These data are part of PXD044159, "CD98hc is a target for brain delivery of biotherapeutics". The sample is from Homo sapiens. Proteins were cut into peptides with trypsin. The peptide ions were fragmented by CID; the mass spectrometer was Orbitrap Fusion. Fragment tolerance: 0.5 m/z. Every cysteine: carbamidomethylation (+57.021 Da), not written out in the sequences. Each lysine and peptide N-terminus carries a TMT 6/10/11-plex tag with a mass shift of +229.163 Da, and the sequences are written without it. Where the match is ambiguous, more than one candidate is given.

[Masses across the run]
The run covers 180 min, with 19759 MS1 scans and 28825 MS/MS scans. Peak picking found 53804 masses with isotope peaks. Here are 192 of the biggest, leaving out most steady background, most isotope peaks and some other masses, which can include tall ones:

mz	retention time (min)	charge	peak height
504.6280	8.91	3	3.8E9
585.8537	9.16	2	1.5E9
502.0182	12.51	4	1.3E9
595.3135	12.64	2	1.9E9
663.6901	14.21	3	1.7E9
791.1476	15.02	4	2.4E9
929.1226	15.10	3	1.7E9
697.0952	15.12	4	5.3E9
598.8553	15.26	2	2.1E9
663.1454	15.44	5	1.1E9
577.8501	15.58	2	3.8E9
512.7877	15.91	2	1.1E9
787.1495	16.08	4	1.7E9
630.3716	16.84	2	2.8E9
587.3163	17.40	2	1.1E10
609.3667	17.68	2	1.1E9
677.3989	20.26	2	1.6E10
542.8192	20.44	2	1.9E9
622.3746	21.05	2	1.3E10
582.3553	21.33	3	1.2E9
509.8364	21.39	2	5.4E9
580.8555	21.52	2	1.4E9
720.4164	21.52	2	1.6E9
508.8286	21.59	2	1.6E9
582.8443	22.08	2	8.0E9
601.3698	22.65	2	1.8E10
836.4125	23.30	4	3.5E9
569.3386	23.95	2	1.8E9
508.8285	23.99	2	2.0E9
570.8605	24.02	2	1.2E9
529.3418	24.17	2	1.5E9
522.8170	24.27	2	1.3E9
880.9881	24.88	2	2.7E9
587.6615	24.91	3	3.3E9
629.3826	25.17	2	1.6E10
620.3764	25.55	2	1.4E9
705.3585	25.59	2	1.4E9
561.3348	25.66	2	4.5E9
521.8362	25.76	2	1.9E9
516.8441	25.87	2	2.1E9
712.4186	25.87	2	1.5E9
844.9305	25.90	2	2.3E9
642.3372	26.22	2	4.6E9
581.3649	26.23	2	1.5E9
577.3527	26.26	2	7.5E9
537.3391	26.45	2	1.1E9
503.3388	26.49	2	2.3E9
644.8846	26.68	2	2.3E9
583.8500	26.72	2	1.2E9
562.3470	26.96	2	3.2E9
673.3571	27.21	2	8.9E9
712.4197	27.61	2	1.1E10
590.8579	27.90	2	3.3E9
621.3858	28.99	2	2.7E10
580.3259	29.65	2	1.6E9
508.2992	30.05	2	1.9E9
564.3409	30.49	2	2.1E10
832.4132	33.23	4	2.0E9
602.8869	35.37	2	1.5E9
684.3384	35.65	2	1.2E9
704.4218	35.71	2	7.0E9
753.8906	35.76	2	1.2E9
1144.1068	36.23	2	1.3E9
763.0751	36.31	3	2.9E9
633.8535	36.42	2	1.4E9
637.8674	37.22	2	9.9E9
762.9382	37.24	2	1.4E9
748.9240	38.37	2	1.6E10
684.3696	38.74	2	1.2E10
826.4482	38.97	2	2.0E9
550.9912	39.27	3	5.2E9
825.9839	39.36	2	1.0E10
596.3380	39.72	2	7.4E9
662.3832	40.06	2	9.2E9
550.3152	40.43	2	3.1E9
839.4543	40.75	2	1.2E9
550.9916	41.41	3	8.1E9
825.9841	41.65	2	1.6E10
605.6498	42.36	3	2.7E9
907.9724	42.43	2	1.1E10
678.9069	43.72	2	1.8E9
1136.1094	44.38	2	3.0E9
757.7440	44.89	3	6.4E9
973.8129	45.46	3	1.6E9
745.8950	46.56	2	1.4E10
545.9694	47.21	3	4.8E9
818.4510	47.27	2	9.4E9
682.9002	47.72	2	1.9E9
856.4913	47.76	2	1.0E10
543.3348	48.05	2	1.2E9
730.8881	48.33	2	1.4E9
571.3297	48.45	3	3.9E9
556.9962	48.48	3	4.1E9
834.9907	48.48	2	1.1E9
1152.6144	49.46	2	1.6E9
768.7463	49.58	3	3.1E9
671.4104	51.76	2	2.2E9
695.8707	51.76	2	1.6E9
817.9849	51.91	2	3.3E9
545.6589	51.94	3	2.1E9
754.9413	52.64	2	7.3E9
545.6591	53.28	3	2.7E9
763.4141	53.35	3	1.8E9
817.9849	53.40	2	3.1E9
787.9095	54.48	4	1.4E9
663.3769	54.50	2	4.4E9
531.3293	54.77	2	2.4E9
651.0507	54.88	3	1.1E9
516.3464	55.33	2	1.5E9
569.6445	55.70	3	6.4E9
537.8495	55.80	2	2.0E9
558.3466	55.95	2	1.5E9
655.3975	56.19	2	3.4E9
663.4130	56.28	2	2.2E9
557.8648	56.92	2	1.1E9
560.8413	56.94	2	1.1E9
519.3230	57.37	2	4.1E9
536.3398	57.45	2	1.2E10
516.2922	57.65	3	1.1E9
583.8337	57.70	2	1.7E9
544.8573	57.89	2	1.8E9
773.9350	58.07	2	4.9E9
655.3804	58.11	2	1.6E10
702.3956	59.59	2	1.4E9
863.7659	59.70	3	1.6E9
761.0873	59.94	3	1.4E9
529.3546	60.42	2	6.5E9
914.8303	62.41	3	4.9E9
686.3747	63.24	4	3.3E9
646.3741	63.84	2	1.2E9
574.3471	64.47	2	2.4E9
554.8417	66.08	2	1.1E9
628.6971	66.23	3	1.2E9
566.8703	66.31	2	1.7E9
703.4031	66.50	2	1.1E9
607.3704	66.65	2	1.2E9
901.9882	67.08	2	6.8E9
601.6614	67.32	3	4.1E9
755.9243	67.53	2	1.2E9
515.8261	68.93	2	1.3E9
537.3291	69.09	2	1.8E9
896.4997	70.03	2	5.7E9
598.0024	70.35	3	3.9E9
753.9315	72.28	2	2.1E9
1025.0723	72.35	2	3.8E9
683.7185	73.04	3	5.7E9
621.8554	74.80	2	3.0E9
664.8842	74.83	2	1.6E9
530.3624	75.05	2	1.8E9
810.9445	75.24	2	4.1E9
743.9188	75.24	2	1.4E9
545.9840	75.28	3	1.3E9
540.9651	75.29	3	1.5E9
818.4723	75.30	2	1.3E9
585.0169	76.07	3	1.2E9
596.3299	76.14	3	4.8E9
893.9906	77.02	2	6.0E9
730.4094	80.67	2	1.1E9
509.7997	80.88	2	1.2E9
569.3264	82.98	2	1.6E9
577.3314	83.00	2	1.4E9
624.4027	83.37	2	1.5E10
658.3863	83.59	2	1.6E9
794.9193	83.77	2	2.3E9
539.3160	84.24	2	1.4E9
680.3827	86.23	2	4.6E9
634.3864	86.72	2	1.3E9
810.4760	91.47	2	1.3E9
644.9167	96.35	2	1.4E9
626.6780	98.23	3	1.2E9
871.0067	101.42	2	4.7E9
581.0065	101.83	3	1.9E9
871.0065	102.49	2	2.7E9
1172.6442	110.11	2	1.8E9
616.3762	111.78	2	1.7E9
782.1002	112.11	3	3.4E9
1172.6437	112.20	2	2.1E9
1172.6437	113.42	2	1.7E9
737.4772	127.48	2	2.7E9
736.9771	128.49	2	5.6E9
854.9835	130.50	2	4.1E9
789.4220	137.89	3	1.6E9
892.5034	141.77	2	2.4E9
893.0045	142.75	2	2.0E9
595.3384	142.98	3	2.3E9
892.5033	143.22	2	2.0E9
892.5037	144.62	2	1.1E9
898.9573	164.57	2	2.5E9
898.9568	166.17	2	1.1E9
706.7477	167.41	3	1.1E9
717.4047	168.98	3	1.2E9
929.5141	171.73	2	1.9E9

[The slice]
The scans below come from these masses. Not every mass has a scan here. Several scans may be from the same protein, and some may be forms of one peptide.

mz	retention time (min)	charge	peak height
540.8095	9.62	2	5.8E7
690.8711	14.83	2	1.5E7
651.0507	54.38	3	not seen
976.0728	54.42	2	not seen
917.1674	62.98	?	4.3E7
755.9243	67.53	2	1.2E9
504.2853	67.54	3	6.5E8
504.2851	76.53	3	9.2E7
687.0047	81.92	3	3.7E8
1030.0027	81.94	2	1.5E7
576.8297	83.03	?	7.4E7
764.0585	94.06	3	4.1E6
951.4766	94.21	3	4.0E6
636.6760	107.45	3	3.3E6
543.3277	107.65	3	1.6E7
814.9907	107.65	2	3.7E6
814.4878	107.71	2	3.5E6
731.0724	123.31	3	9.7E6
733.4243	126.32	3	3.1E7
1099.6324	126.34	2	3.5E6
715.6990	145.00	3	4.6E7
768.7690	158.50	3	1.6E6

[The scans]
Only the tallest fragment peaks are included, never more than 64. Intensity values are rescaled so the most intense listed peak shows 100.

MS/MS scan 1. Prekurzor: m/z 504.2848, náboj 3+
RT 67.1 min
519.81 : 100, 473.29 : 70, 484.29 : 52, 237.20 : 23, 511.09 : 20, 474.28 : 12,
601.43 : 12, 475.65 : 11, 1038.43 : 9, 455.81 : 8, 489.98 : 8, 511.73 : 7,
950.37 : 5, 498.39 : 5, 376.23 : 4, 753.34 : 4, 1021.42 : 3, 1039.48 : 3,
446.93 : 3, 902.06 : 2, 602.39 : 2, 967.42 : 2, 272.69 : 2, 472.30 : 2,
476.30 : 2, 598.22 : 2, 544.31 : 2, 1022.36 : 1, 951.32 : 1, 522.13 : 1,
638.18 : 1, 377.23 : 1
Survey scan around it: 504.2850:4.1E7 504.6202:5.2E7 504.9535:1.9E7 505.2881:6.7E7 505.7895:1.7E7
Match: FFGGDR[Deamidated]GAPK, probability 90%
From: Myelin basic protein (MBP, P02686)
Annotation: 237.20 y2++, 376.23 y1, 446.93 b6-H2O++, 455.81 b6++, 473.29 y2, 474.28 y2 isotope, 475.65 b7-NH3++ or b7-H2O++, 484.29 b7++, 498.39 precursor-H2O+++, 511.09 b8-H2O++ or b8-NH3++, 519.81 b8++, 544.31 y3, 601.43 y4, 602.39 y4 isotope, 753.34 b5, 950.37 b7-NH3, 951.32 b7-NH3 isotope, 967.42 b7, 1021.42 b8-NH3, 1022.36 b8-NH3 isotope, 1038.43 b8, 1039.48 b8 isotope

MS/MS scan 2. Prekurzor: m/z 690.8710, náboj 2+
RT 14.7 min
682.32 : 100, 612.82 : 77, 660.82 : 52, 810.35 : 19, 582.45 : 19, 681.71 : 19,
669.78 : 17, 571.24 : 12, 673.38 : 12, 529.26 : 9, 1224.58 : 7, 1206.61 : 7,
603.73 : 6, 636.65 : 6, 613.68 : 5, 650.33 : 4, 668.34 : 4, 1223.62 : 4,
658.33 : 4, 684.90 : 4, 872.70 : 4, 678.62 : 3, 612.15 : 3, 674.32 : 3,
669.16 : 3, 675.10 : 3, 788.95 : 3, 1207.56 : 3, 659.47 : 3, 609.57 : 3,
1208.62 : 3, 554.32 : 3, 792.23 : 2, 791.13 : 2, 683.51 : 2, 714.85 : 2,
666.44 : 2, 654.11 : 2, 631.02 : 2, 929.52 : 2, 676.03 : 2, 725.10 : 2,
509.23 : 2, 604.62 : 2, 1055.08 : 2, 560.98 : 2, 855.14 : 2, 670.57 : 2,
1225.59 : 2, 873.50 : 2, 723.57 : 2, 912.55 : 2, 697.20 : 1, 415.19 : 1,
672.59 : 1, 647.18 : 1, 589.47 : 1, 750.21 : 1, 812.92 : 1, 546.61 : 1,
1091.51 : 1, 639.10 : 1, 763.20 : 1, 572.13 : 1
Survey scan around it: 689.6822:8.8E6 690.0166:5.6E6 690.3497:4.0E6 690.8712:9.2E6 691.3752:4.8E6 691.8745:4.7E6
Match: GQRPGFGYGGR, probability 99%
From: Myelin basic protein (MBP, P02686)
Annotation: 509.23 y5, 554.32 b3-NH3, 571.24 b3, 572.13 b3 isotope, 650.33 b4-H2O, 668.34 b4, 682.32 precursor-H2O++, 810.35 y8, 929.52 b7, 1206.61 b10, 1207.56 b10 isotope

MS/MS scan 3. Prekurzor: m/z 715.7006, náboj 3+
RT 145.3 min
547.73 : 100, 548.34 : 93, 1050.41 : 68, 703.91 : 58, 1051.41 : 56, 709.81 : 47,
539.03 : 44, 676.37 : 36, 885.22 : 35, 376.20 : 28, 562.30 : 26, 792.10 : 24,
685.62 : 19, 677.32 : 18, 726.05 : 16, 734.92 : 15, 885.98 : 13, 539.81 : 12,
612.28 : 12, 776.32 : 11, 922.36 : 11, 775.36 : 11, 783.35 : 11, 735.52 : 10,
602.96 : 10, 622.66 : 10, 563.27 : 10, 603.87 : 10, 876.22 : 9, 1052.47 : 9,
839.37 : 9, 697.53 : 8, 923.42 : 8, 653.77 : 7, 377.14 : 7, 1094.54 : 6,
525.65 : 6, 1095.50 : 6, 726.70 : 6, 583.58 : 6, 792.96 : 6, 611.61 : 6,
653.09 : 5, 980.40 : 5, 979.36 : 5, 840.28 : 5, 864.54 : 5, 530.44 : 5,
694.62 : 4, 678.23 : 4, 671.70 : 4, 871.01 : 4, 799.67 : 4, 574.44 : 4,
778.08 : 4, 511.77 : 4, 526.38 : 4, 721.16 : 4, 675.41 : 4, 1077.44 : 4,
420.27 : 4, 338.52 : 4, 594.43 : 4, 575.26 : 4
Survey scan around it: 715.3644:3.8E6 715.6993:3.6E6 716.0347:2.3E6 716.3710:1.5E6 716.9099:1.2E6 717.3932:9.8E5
Match: WM[Oxidation]FETRPLDSM[Oxidation]NK, probability 90%
From: Xin actin-binding repeat-containing protein 2 (XIRP2, A4UGR9)
Annotation: 376.20 y1, 377.14 y1 isotope, 709.81 precursor-H2O+++, 792.10 y11++, 839.37 y5 or b4, 885.22 b12++, 922.36 b5-H2O, 923.42 b5-H2O isotope

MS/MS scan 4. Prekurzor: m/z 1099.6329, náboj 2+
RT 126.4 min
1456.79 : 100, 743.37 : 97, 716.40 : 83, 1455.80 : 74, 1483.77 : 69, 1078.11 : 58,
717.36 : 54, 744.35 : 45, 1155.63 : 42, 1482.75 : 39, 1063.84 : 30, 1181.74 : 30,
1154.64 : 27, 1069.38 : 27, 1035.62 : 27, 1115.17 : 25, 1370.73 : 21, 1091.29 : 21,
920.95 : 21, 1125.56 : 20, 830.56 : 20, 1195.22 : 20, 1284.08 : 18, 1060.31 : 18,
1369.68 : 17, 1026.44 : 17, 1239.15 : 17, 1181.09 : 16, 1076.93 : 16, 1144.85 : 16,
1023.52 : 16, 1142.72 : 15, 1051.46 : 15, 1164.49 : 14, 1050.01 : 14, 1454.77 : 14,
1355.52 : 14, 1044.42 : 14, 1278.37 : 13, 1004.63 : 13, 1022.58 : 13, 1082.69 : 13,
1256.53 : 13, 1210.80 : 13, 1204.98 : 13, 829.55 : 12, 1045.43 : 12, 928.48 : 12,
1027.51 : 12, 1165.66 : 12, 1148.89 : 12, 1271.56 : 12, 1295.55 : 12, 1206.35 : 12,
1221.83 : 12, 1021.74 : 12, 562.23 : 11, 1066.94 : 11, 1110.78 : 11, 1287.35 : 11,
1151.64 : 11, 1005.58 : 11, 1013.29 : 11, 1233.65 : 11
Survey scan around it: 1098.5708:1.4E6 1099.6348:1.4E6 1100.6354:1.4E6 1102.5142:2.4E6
Match: RELDSITPEVLPGWK, probability 99%
From: MICOS complex subunit MIC60 (IMMT, Q16891)
Annotation: 562.23 y2, 716.40 y4, 743.37 b4, 744.35 b4 isotope, 829.55 y5, 830.56 b5, 928.48 y6, 1154.64 y8, 1369.68 b10, 1454.77 a11, 1455.80 y11, 1482.75 b11

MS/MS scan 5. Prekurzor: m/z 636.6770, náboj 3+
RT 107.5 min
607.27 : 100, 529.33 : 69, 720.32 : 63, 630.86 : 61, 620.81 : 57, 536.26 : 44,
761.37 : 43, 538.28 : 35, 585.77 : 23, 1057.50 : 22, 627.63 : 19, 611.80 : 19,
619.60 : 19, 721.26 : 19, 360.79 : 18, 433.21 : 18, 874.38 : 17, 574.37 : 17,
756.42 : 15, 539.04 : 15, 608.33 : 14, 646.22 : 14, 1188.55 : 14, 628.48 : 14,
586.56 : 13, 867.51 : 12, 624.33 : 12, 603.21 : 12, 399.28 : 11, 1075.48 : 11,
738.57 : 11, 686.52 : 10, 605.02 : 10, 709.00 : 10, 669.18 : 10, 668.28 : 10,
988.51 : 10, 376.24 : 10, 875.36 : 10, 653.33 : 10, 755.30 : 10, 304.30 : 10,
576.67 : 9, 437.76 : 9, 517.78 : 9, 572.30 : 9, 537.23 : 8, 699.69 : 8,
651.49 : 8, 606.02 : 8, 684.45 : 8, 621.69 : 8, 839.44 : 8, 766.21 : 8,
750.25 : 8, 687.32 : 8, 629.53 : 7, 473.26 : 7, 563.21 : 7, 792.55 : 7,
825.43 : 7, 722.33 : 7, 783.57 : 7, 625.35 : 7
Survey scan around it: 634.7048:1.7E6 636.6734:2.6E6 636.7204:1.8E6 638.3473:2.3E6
Match: LSTDDLNSLIAHAH[Oxidation]R, probability 70%; none of these, probability 30%
From: MICOS complex subunit MIC60 (IMMT, Q16891), if the peptide is right
Annotation: 304.30 y5++, 360.79 y6++, 399.28 y3, 517.78 y9++, 529.33 b8-H2O++, 536.26 y4, 537.23 y4 isotope, 538.28 b8++, 574.37 y10++, 585.77 b9-H2O++, 607.27 y5, 608.33 y5 isotope, 630.86 precursor-H2O+++, 646.22 b4, 651.49 b10++, 720.32 y6, 721.26 y6 isotope, 755.30 b12++, 761.37 b5, 783.57 y14++, 867.51 b14++, 874.38 b6, 875.36 b6 isotope, 988.51 b7, 1057.50 b8-H2O, 1075.48 b8, 1188.55 b9

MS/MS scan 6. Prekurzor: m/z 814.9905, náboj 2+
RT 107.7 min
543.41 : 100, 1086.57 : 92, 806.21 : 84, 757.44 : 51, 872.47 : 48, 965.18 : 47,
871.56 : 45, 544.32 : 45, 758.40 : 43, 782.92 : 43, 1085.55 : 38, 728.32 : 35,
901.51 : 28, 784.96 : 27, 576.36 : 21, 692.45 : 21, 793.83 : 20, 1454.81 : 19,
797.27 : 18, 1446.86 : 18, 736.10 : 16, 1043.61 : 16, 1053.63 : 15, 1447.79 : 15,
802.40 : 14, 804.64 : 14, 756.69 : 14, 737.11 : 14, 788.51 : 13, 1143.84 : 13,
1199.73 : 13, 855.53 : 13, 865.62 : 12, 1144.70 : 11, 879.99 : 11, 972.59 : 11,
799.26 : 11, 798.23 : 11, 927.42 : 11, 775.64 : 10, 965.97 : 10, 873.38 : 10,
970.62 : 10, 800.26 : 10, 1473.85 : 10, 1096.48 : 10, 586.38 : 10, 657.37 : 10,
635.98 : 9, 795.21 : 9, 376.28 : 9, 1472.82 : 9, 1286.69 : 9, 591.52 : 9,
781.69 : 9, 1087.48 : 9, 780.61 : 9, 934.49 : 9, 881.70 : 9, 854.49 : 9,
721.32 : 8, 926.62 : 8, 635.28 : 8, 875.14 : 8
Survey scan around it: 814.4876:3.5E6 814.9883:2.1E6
Match: VRSLADVDAILAR selected as M+1, probability 99%
From: Laminin subunit beta-2 (LAMB2, P55268)
Annotation: 543.41 y5, 657.37 a4, 756.69 b5, 757.44 y7, 854.49 b6-NH3 or y8-H2O, 855.53 y8-NH3, 871.56 b6, 872.47 y8, 873.38 y8 isotope, 970.62 b7, 1085.55 b8, 1143.84 y11, 1144.70 y11 isotope

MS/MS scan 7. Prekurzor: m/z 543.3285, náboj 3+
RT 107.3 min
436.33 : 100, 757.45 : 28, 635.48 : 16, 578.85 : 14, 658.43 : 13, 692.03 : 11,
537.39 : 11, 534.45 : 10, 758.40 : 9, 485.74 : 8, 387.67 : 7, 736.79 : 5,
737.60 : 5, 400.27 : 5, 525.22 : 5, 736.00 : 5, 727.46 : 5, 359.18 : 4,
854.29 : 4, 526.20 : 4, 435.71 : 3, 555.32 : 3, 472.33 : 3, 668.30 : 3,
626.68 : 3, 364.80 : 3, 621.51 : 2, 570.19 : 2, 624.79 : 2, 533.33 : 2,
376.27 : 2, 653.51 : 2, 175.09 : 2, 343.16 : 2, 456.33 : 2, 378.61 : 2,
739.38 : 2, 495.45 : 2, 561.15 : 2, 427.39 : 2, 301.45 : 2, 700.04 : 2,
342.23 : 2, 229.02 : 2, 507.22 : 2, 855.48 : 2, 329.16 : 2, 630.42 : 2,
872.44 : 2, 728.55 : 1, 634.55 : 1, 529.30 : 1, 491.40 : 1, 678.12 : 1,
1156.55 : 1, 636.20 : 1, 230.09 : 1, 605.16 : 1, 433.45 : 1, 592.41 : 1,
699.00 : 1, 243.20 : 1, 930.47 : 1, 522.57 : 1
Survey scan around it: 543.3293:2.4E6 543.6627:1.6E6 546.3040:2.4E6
Match: VRSLADVDAILAR, probability 99%
From: Laminin subunit beta-2 (LAMB2, P55268)
Annotation: 175.09 y1, 343.16 b4++, 359.18 y3, 436.33 b6++, 485.74 b7++, 534.45 b8-H2O++, 537.39 precursor-H2O+++, 555.32 b3-NH3, 578.85 b9++, 635.48 b10++, 658.43 y6, 692.03 b11++, 727.46 b12++, 757.45 y7, 758.40 y7 isotope

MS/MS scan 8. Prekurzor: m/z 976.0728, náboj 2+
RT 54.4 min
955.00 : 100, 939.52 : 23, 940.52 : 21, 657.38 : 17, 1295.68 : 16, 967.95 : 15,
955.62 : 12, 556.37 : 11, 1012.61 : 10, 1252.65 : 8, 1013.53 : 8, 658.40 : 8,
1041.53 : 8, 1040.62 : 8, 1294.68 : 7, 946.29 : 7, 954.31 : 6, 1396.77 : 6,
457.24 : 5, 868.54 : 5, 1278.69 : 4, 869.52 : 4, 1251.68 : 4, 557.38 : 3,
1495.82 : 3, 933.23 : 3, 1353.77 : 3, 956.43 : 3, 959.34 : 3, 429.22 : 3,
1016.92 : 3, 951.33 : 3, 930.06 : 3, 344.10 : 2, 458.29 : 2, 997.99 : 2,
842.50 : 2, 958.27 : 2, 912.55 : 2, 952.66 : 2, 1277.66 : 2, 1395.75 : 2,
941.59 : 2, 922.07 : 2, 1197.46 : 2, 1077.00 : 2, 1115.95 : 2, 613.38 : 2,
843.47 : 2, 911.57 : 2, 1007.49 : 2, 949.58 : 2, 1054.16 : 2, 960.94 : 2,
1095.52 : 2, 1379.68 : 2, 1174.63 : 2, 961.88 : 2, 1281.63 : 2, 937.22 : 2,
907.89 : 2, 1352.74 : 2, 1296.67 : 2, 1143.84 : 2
Match: NIVTPR[Deamidated]TPPPSQGK, probability 90%
From: Myelin basic protein (MBP, P02686)
Annotation: 344.10 b1, 429.22 a2, 457.24 b2, 556.37 b3, 557.38 b3 isotope, 657.38 b4, 658.40 b4 isotope, 842.50 y6, 911.57 b6, 939.52 y7, 967.95 precursor-NH3++, 1012.61 b7, 1013.53 b7 isotope, 1040.62 y8, 1277.66 y10-NH3, 1294.68 y10

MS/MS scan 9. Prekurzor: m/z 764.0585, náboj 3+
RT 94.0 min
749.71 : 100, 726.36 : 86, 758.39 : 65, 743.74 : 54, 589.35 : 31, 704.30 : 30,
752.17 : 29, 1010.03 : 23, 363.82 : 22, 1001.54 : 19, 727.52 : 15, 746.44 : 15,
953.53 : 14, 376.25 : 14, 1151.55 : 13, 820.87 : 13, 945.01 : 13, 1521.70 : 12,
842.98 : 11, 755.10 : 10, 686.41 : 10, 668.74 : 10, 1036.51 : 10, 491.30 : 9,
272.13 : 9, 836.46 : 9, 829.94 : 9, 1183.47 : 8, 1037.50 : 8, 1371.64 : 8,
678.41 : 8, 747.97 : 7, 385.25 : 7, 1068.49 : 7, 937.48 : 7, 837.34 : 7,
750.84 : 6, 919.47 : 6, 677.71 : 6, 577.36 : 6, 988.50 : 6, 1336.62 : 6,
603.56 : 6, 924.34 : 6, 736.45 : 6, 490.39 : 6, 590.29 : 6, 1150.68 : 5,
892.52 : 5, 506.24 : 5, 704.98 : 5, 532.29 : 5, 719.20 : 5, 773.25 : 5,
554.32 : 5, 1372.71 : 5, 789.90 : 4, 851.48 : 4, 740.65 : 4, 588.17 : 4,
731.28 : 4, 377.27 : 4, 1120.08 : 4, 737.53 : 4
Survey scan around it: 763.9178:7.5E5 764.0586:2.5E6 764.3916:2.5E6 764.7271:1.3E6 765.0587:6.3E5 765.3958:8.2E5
Match: YLATASTMDH[Oxidation]AR[Deamidated]HGFLPR, probability 70%; YLATASTM[Oxidation]DHAR[Deamidated]HGFLPR, probability 15%
These differ only in where the modification sits.
From: Myelin basic protein (MBP, P02686)
Annotation for the first candidate: 272.13 y2, 363.82 y6++, 385.25 y3, 506.24 b2, 532.29 y4, 554.32 y9++, 577.36 b3, 589.35 y5, 590.29 y5 isotope, 678.41 b4, 704.30 b11++, 726.36 y6, 727.52 y6 isotope, 749.71 b5, 750.84 b5 isotope, 758.39 precursor-H2O+++, 836.46 b6, 851.48 b13++, 919.47 b7-H2O, 953.53 b15++, 1010.03 b16++, 1068.49 b8, 1183.47 b9, 1336.62 b10

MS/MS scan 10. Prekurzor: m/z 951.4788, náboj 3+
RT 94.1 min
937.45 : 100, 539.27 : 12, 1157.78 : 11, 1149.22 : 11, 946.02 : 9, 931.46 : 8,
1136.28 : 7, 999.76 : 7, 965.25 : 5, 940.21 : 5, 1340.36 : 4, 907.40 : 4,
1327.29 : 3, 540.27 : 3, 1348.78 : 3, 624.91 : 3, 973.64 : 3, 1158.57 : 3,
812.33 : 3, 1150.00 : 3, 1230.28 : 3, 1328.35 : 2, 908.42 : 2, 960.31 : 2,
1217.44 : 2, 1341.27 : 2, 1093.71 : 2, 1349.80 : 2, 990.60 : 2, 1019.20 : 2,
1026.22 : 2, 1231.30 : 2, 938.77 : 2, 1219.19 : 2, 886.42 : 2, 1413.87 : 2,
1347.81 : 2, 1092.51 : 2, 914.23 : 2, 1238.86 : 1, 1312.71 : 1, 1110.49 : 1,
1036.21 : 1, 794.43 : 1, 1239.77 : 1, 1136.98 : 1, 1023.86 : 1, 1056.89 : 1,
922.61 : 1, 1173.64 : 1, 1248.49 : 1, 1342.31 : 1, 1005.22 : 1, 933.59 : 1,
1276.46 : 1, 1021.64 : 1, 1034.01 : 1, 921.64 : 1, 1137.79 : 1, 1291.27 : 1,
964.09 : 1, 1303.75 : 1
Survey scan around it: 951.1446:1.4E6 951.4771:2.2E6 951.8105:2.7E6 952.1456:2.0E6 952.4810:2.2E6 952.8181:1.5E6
Match: FSWGAEGQRPGFGYGGR[Deamidated]ASDYK, probability 35%; none of these, probability 65%
From: Myelin basic protein (MBP, P02686), if the peptide is right
Annotation: 539.27 y2, 540.27 y2 isotope, 812.33 y5, 907.40 b6, 908.42 b6 isotope, 973.64 y16++, 1157.78 b20++

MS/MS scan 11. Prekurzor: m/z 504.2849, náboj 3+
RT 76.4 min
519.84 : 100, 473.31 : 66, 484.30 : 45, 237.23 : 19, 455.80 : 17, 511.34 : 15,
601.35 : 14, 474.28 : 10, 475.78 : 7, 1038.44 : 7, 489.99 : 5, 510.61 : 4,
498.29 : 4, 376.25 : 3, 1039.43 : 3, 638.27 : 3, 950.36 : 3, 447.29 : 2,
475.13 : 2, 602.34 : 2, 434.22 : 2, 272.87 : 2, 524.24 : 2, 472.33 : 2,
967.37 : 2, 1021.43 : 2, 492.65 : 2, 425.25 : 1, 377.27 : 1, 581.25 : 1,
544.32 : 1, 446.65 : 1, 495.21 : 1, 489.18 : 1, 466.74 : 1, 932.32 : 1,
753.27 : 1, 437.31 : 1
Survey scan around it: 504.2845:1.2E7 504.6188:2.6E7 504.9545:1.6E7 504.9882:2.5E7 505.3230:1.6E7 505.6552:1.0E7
The same precursor as scan 1, but 9 min later. Recurring here: scan 1's b6++, b7++, b8, b8++, y1, y2, y2++ and y4.
Match: FFGGDR[Deamidated]GAPK, probability 90%
From: Myelin basic protein (MBP, P02686)
Annotation: 237.23 y2++, 376.25 y1, 455.80 b6++, 473.31 y2, 474.28 y2 isotope, 484.30 b7++, 498.29 precursor-H2O+++, 510.61 b8-H2O++, 519.84 b8++, 524.24 b2, 581.25 b3, 601.35 y4, 602.34 y4 isotope, 638.27 b4, 950.36 b7-NH3, 1038.44 b8, 1039.43 b8 isotope

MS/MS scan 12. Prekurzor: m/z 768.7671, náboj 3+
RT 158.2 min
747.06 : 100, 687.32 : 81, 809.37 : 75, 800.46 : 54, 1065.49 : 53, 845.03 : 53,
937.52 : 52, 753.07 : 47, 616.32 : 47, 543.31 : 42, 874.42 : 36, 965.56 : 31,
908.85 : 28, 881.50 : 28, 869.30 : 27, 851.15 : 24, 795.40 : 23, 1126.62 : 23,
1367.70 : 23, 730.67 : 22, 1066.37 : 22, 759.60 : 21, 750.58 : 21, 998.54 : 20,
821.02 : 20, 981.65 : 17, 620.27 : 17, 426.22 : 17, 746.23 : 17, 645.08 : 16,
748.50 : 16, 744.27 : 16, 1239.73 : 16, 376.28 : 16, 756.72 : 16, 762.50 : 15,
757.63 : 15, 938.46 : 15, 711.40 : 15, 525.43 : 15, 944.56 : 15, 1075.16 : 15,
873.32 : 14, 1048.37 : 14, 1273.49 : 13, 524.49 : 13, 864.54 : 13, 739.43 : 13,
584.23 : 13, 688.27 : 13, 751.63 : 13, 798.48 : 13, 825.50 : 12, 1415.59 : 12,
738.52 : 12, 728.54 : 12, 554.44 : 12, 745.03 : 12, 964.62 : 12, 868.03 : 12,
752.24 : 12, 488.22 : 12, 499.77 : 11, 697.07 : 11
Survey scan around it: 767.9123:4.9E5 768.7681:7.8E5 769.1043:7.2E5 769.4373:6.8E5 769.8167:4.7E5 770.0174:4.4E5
Match: LSIPASAEQIQHLAGAIAER, probability 99%
From: Laminin subunit beta-2 (LAMB2, P55268)
Annotation: 488.22 y4, 543.31 b3, 616.32 y6, 620.27 b10++, 687.32 y7, 688.27 y7 isotope, 711.40 b5, 753.07 b12++, 798.48 b6, 800.46 y8, 809.37 b13++, 845.03 b14++, 864.54 b15-H2O++, 881.50 y17++, 908.85 b16++, 937.52 y9, 938.46 y9 isotope, 965.56 b17++, 981.65 y19++, 998.54 b8, 1065.49 y10 or b19++, 1126.62 b9, 1239.73 b10, 1367.70 b11

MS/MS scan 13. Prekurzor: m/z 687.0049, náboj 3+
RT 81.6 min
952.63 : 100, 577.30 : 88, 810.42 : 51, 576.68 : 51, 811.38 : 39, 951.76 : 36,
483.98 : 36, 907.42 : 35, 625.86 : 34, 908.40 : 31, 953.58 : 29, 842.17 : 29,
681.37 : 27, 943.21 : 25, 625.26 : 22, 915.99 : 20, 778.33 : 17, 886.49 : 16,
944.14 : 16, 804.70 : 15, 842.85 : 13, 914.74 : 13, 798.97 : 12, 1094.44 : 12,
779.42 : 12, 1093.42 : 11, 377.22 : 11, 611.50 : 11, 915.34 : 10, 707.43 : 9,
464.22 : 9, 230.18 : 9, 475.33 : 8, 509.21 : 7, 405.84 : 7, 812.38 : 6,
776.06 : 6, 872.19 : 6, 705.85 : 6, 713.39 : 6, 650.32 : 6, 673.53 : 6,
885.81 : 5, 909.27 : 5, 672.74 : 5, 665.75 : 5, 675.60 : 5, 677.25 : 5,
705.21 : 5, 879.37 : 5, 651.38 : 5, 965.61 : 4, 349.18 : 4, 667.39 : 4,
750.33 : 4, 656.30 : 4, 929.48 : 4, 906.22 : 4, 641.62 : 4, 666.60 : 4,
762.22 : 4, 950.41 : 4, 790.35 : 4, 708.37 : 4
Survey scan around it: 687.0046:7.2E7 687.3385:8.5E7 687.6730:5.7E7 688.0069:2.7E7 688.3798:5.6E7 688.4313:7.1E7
Match: FSWGAEGQ[Deamidated]RPGFGYGGR, probability 90%
From: Myelin basic protein (MBP, P02686)
Annotation: 349.18 a1, 377.22 b1, 405.84 y8++, 464.22 b2, 483.98 y9++, 509.21 y5, 576.68 y11++, 625.26 b9++, 650.32 b3, 656.30 y6, 681.37 precursor-H2O+++, 705.21 y14++, 707.43 b4, 708.37 b4 isotope, 713.39 y7, 776.06 b12++, 778.33 b5, 804.70 b13++, 810.42 y8, 842.17 y16++, 885.81 b14++, 907.42 b6, 914.74 b15++, 943.21 b16++, 1093.42 b8

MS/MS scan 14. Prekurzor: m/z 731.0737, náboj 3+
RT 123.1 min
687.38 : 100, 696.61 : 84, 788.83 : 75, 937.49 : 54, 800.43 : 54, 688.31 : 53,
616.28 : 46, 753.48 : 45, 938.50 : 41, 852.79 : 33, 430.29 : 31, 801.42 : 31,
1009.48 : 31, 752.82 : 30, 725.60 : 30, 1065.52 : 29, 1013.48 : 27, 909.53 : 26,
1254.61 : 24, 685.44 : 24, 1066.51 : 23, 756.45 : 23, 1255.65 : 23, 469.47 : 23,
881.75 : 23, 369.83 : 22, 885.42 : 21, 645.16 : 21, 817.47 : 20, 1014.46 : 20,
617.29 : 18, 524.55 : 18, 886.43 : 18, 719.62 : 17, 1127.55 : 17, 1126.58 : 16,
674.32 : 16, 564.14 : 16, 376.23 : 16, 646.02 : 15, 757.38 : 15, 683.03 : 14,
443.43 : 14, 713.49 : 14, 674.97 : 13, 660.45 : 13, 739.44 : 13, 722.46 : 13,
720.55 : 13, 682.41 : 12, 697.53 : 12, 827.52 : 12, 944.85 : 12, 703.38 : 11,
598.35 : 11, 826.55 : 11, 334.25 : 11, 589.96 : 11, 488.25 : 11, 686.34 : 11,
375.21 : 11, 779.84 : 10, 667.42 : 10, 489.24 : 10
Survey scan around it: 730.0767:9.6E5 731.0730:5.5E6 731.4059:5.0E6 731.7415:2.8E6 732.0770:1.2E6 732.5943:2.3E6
Relative to scan 12, the neutral mass is about 113.08 Da lighter. Shared peaks include that scan's y4, y6, y7, y8, y9 and y17++. Moved by the same mass: scan 12's b3 to 430.29 (b2 here), b5 to 598.35 (b4 here), b6 to 685.44 (b5 here), b8 to 885.42 (b7 here), b9 to 1013.48 (b8 here).
Match: SIPASAEQIQHLAGAIAER, probability 99%
From: Laminin subunit beta-2 (LAMB2, P55268)
Annotation: 375.21 y3, 430.29 b2, 469.47 y9++, 488.25 y4, 589.96 y11++, 598.35 b4, 616.28 y6, 617.29 y6 isotope, 667.42 b5-H2O, 685.44 b5, 686.34 b5 isotope, 687.38 y7, 688.31 y7 isotope, 696.61 b11++, 752.82 b12++, 756.45 b6, 757.38 b6 isotope, 800.43 y8, 801.42 y8 isotope, 852.79 b15++, 881.75 y17++, 885.42 b7, 937.49 y9, 938.50 y9 isotope, 944.85 b17++, 1009.48 b18++, 1013.48 b8, 1014.46 b8 isotope, 1065.52 y10, 1066.51 y10 isotope, 1126.58 b9, 1254.61 b10, 1255.65 b10 isotope

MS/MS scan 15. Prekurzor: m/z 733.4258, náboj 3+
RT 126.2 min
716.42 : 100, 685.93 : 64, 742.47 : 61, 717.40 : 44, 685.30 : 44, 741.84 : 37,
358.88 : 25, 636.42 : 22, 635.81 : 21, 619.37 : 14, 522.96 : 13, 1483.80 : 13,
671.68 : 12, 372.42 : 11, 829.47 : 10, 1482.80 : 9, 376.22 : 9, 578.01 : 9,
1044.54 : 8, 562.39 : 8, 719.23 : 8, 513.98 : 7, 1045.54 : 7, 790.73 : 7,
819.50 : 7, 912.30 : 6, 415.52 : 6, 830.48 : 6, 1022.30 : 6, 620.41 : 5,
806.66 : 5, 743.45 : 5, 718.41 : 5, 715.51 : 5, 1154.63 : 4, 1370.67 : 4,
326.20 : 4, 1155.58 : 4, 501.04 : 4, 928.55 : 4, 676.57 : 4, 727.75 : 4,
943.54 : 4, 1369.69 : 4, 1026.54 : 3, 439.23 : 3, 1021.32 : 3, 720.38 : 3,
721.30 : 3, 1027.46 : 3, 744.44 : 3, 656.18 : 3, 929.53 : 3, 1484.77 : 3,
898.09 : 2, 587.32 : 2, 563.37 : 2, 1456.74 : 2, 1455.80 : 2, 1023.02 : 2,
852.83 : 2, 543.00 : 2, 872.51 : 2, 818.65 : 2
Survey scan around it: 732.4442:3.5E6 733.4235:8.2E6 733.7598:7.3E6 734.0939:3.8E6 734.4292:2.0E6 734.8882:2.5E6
Same neutral mass as scan 4, in a different charge state and at about the same time. Shared peaks include that scan's b10, b11, y2, y4, y5, y6, y8 and y11.
Match: RELDSITPEVLPGWK, probability 99%
From: MICOS complex subunit MIC60 (IMMT, Q16891)
Annotation: 358.88 y4++, 372.42 b4++, 376.22 y1, 522.96 b7++, 562.39 y2, 563.37 y2 isotope, 578.01 y8++, 619.37 y3, 620.41 y3 isotope, 635.81 b9++, 685.30 b10++ or y10++, 716.42 y4, 717.40 y4 isotope, 741.84 b11++, 829.47 y5, 928.55 y6, 929.53 y6 isotope, 943.54 b6, 1026.54 b7-H2O, 1027.46 b7-H2O isotope, 1044.54 b7, 1045.54 b7 isotope, 1154.63 y8, 1369.69 b10, 1455.80 y11, 1456.74 y11 isotope, 1482.80 b11

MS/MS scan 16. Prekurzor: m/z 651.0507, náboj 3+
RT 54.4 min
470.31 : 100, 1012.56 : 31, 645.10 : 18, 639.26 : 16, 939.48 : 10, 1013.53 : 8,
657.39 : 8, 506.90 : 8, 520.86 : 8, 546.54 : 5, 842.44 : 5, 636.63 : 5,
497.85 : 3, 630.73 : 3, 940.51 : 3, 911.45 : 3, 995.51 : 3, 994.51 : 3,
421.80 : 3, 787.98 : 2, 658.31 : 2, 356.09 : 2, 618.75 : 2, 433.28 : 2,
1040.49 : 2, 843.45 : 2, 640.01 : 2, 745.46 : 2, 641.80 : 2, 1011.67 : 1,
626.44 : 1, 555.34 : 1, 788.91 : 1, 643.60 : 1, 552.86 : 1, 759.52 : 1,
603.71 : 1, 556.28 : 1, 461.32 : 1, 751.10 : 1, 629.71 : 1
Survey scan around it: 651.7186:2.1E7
The same neutral mass as scan 8, at another charge and at about the same time. The peaks in common include scan 8's b4, b6, b7, y6 and y7.
Match: NIVTPR[Deamidated]TPPPSQGK, probability 90%
From: Myelin basic protein (MBP, P02686)
Annotation: 421.80 y6++, 470.31 y7++, 497.85 b7-H2O++, 506.90 b7++, 520.86 y8++, 645.10 precursor-H2O+++, 657.39 b4, 658.31 b4 isotope, 842.44 y6, 843.45 y6 isotope, 911.45 b6, 939.48 y7, 940.51 y7 isotope, 994.51 b7-H2O, 995.51 b7-NH3, 1012.56 b7, 1013.53 b7 isotope

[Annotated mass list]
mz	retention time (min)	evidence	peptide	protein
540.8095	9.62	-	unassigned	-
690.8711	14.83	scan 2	GQRPGFGYGGR	MBP
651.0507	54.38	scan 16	NIVTPR[Deamidated]TPPPSQGK	MBP
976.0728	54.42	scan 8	NIVTPR[Deamidated]TPPPSQGK	MBP
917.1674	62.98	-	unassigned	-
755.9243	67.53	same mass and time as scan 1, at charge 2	FFGGDR[Deamidated]GAPK	MBP
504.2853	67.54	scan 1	FFGGDR[Deamidated]GAPK	MBP
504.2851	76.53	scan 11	FFGGDR[Deamidated]GAPK	MBP
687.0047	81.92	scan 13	FSWGAEGQ[Deamidated]RPGFGYGGR	MBP
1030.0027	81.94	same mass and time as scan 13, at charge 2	FSWGAEGQ[Deamidated]RPGFGYGGR	MBP
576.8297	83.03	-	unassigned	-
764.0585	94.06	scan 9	YLATASTMDH[Oxidation]AR[Deamidated]HGFLPR (site uncertain)	MBP
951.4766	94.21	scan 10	FSWGAEGQRPGFGYGGR[Deamidated]ASDYK (only a guess)	MBP, if the peptide is right
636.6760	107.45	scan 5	LSTDDLNSLIAHAH[Oxidation]R (uncertain)	IMMT, if the peptide is right
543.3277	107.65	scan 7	VRSLADVDAILAR	LAMB2
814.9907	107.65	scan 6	VRSLADVDAILAR selected as M+1	LAMB2
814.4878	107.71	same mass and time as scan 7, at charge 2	VRSLADVDAILAR	LAMB2
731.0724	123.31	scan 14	SIPASAEQIQHLAGAIAER	LAMB2
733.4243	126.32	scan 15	RELDSITPEVLPGWK	IMMT
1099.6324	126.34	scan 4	RELDSITPEVLPGWK	IMMT
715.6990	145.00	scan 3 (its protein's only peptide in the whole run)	WM[Oxidation]FETRPLDSM[Oxidation]NK	XIRP2 (rests on one peptide)
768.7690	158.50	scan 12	LSIPASAEQIQHLAGAIAER	LAMB2

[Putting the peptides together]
- Scans 1, 2, 8, 9, 11, 13 and 16: 5 peptides of Myelin basic protein (MBP, P02686). These scans cover residues 148-165, 178-187, 226-239 and 248-264 of its 304 residues. Scan 10 may belong here too.
- Scans 6, 7, 12 and 14: 3 peptides of Laminin subunit beta-2 (LAMB2, P55268). These scans cover residues 1543-1575 of its 1798 residues.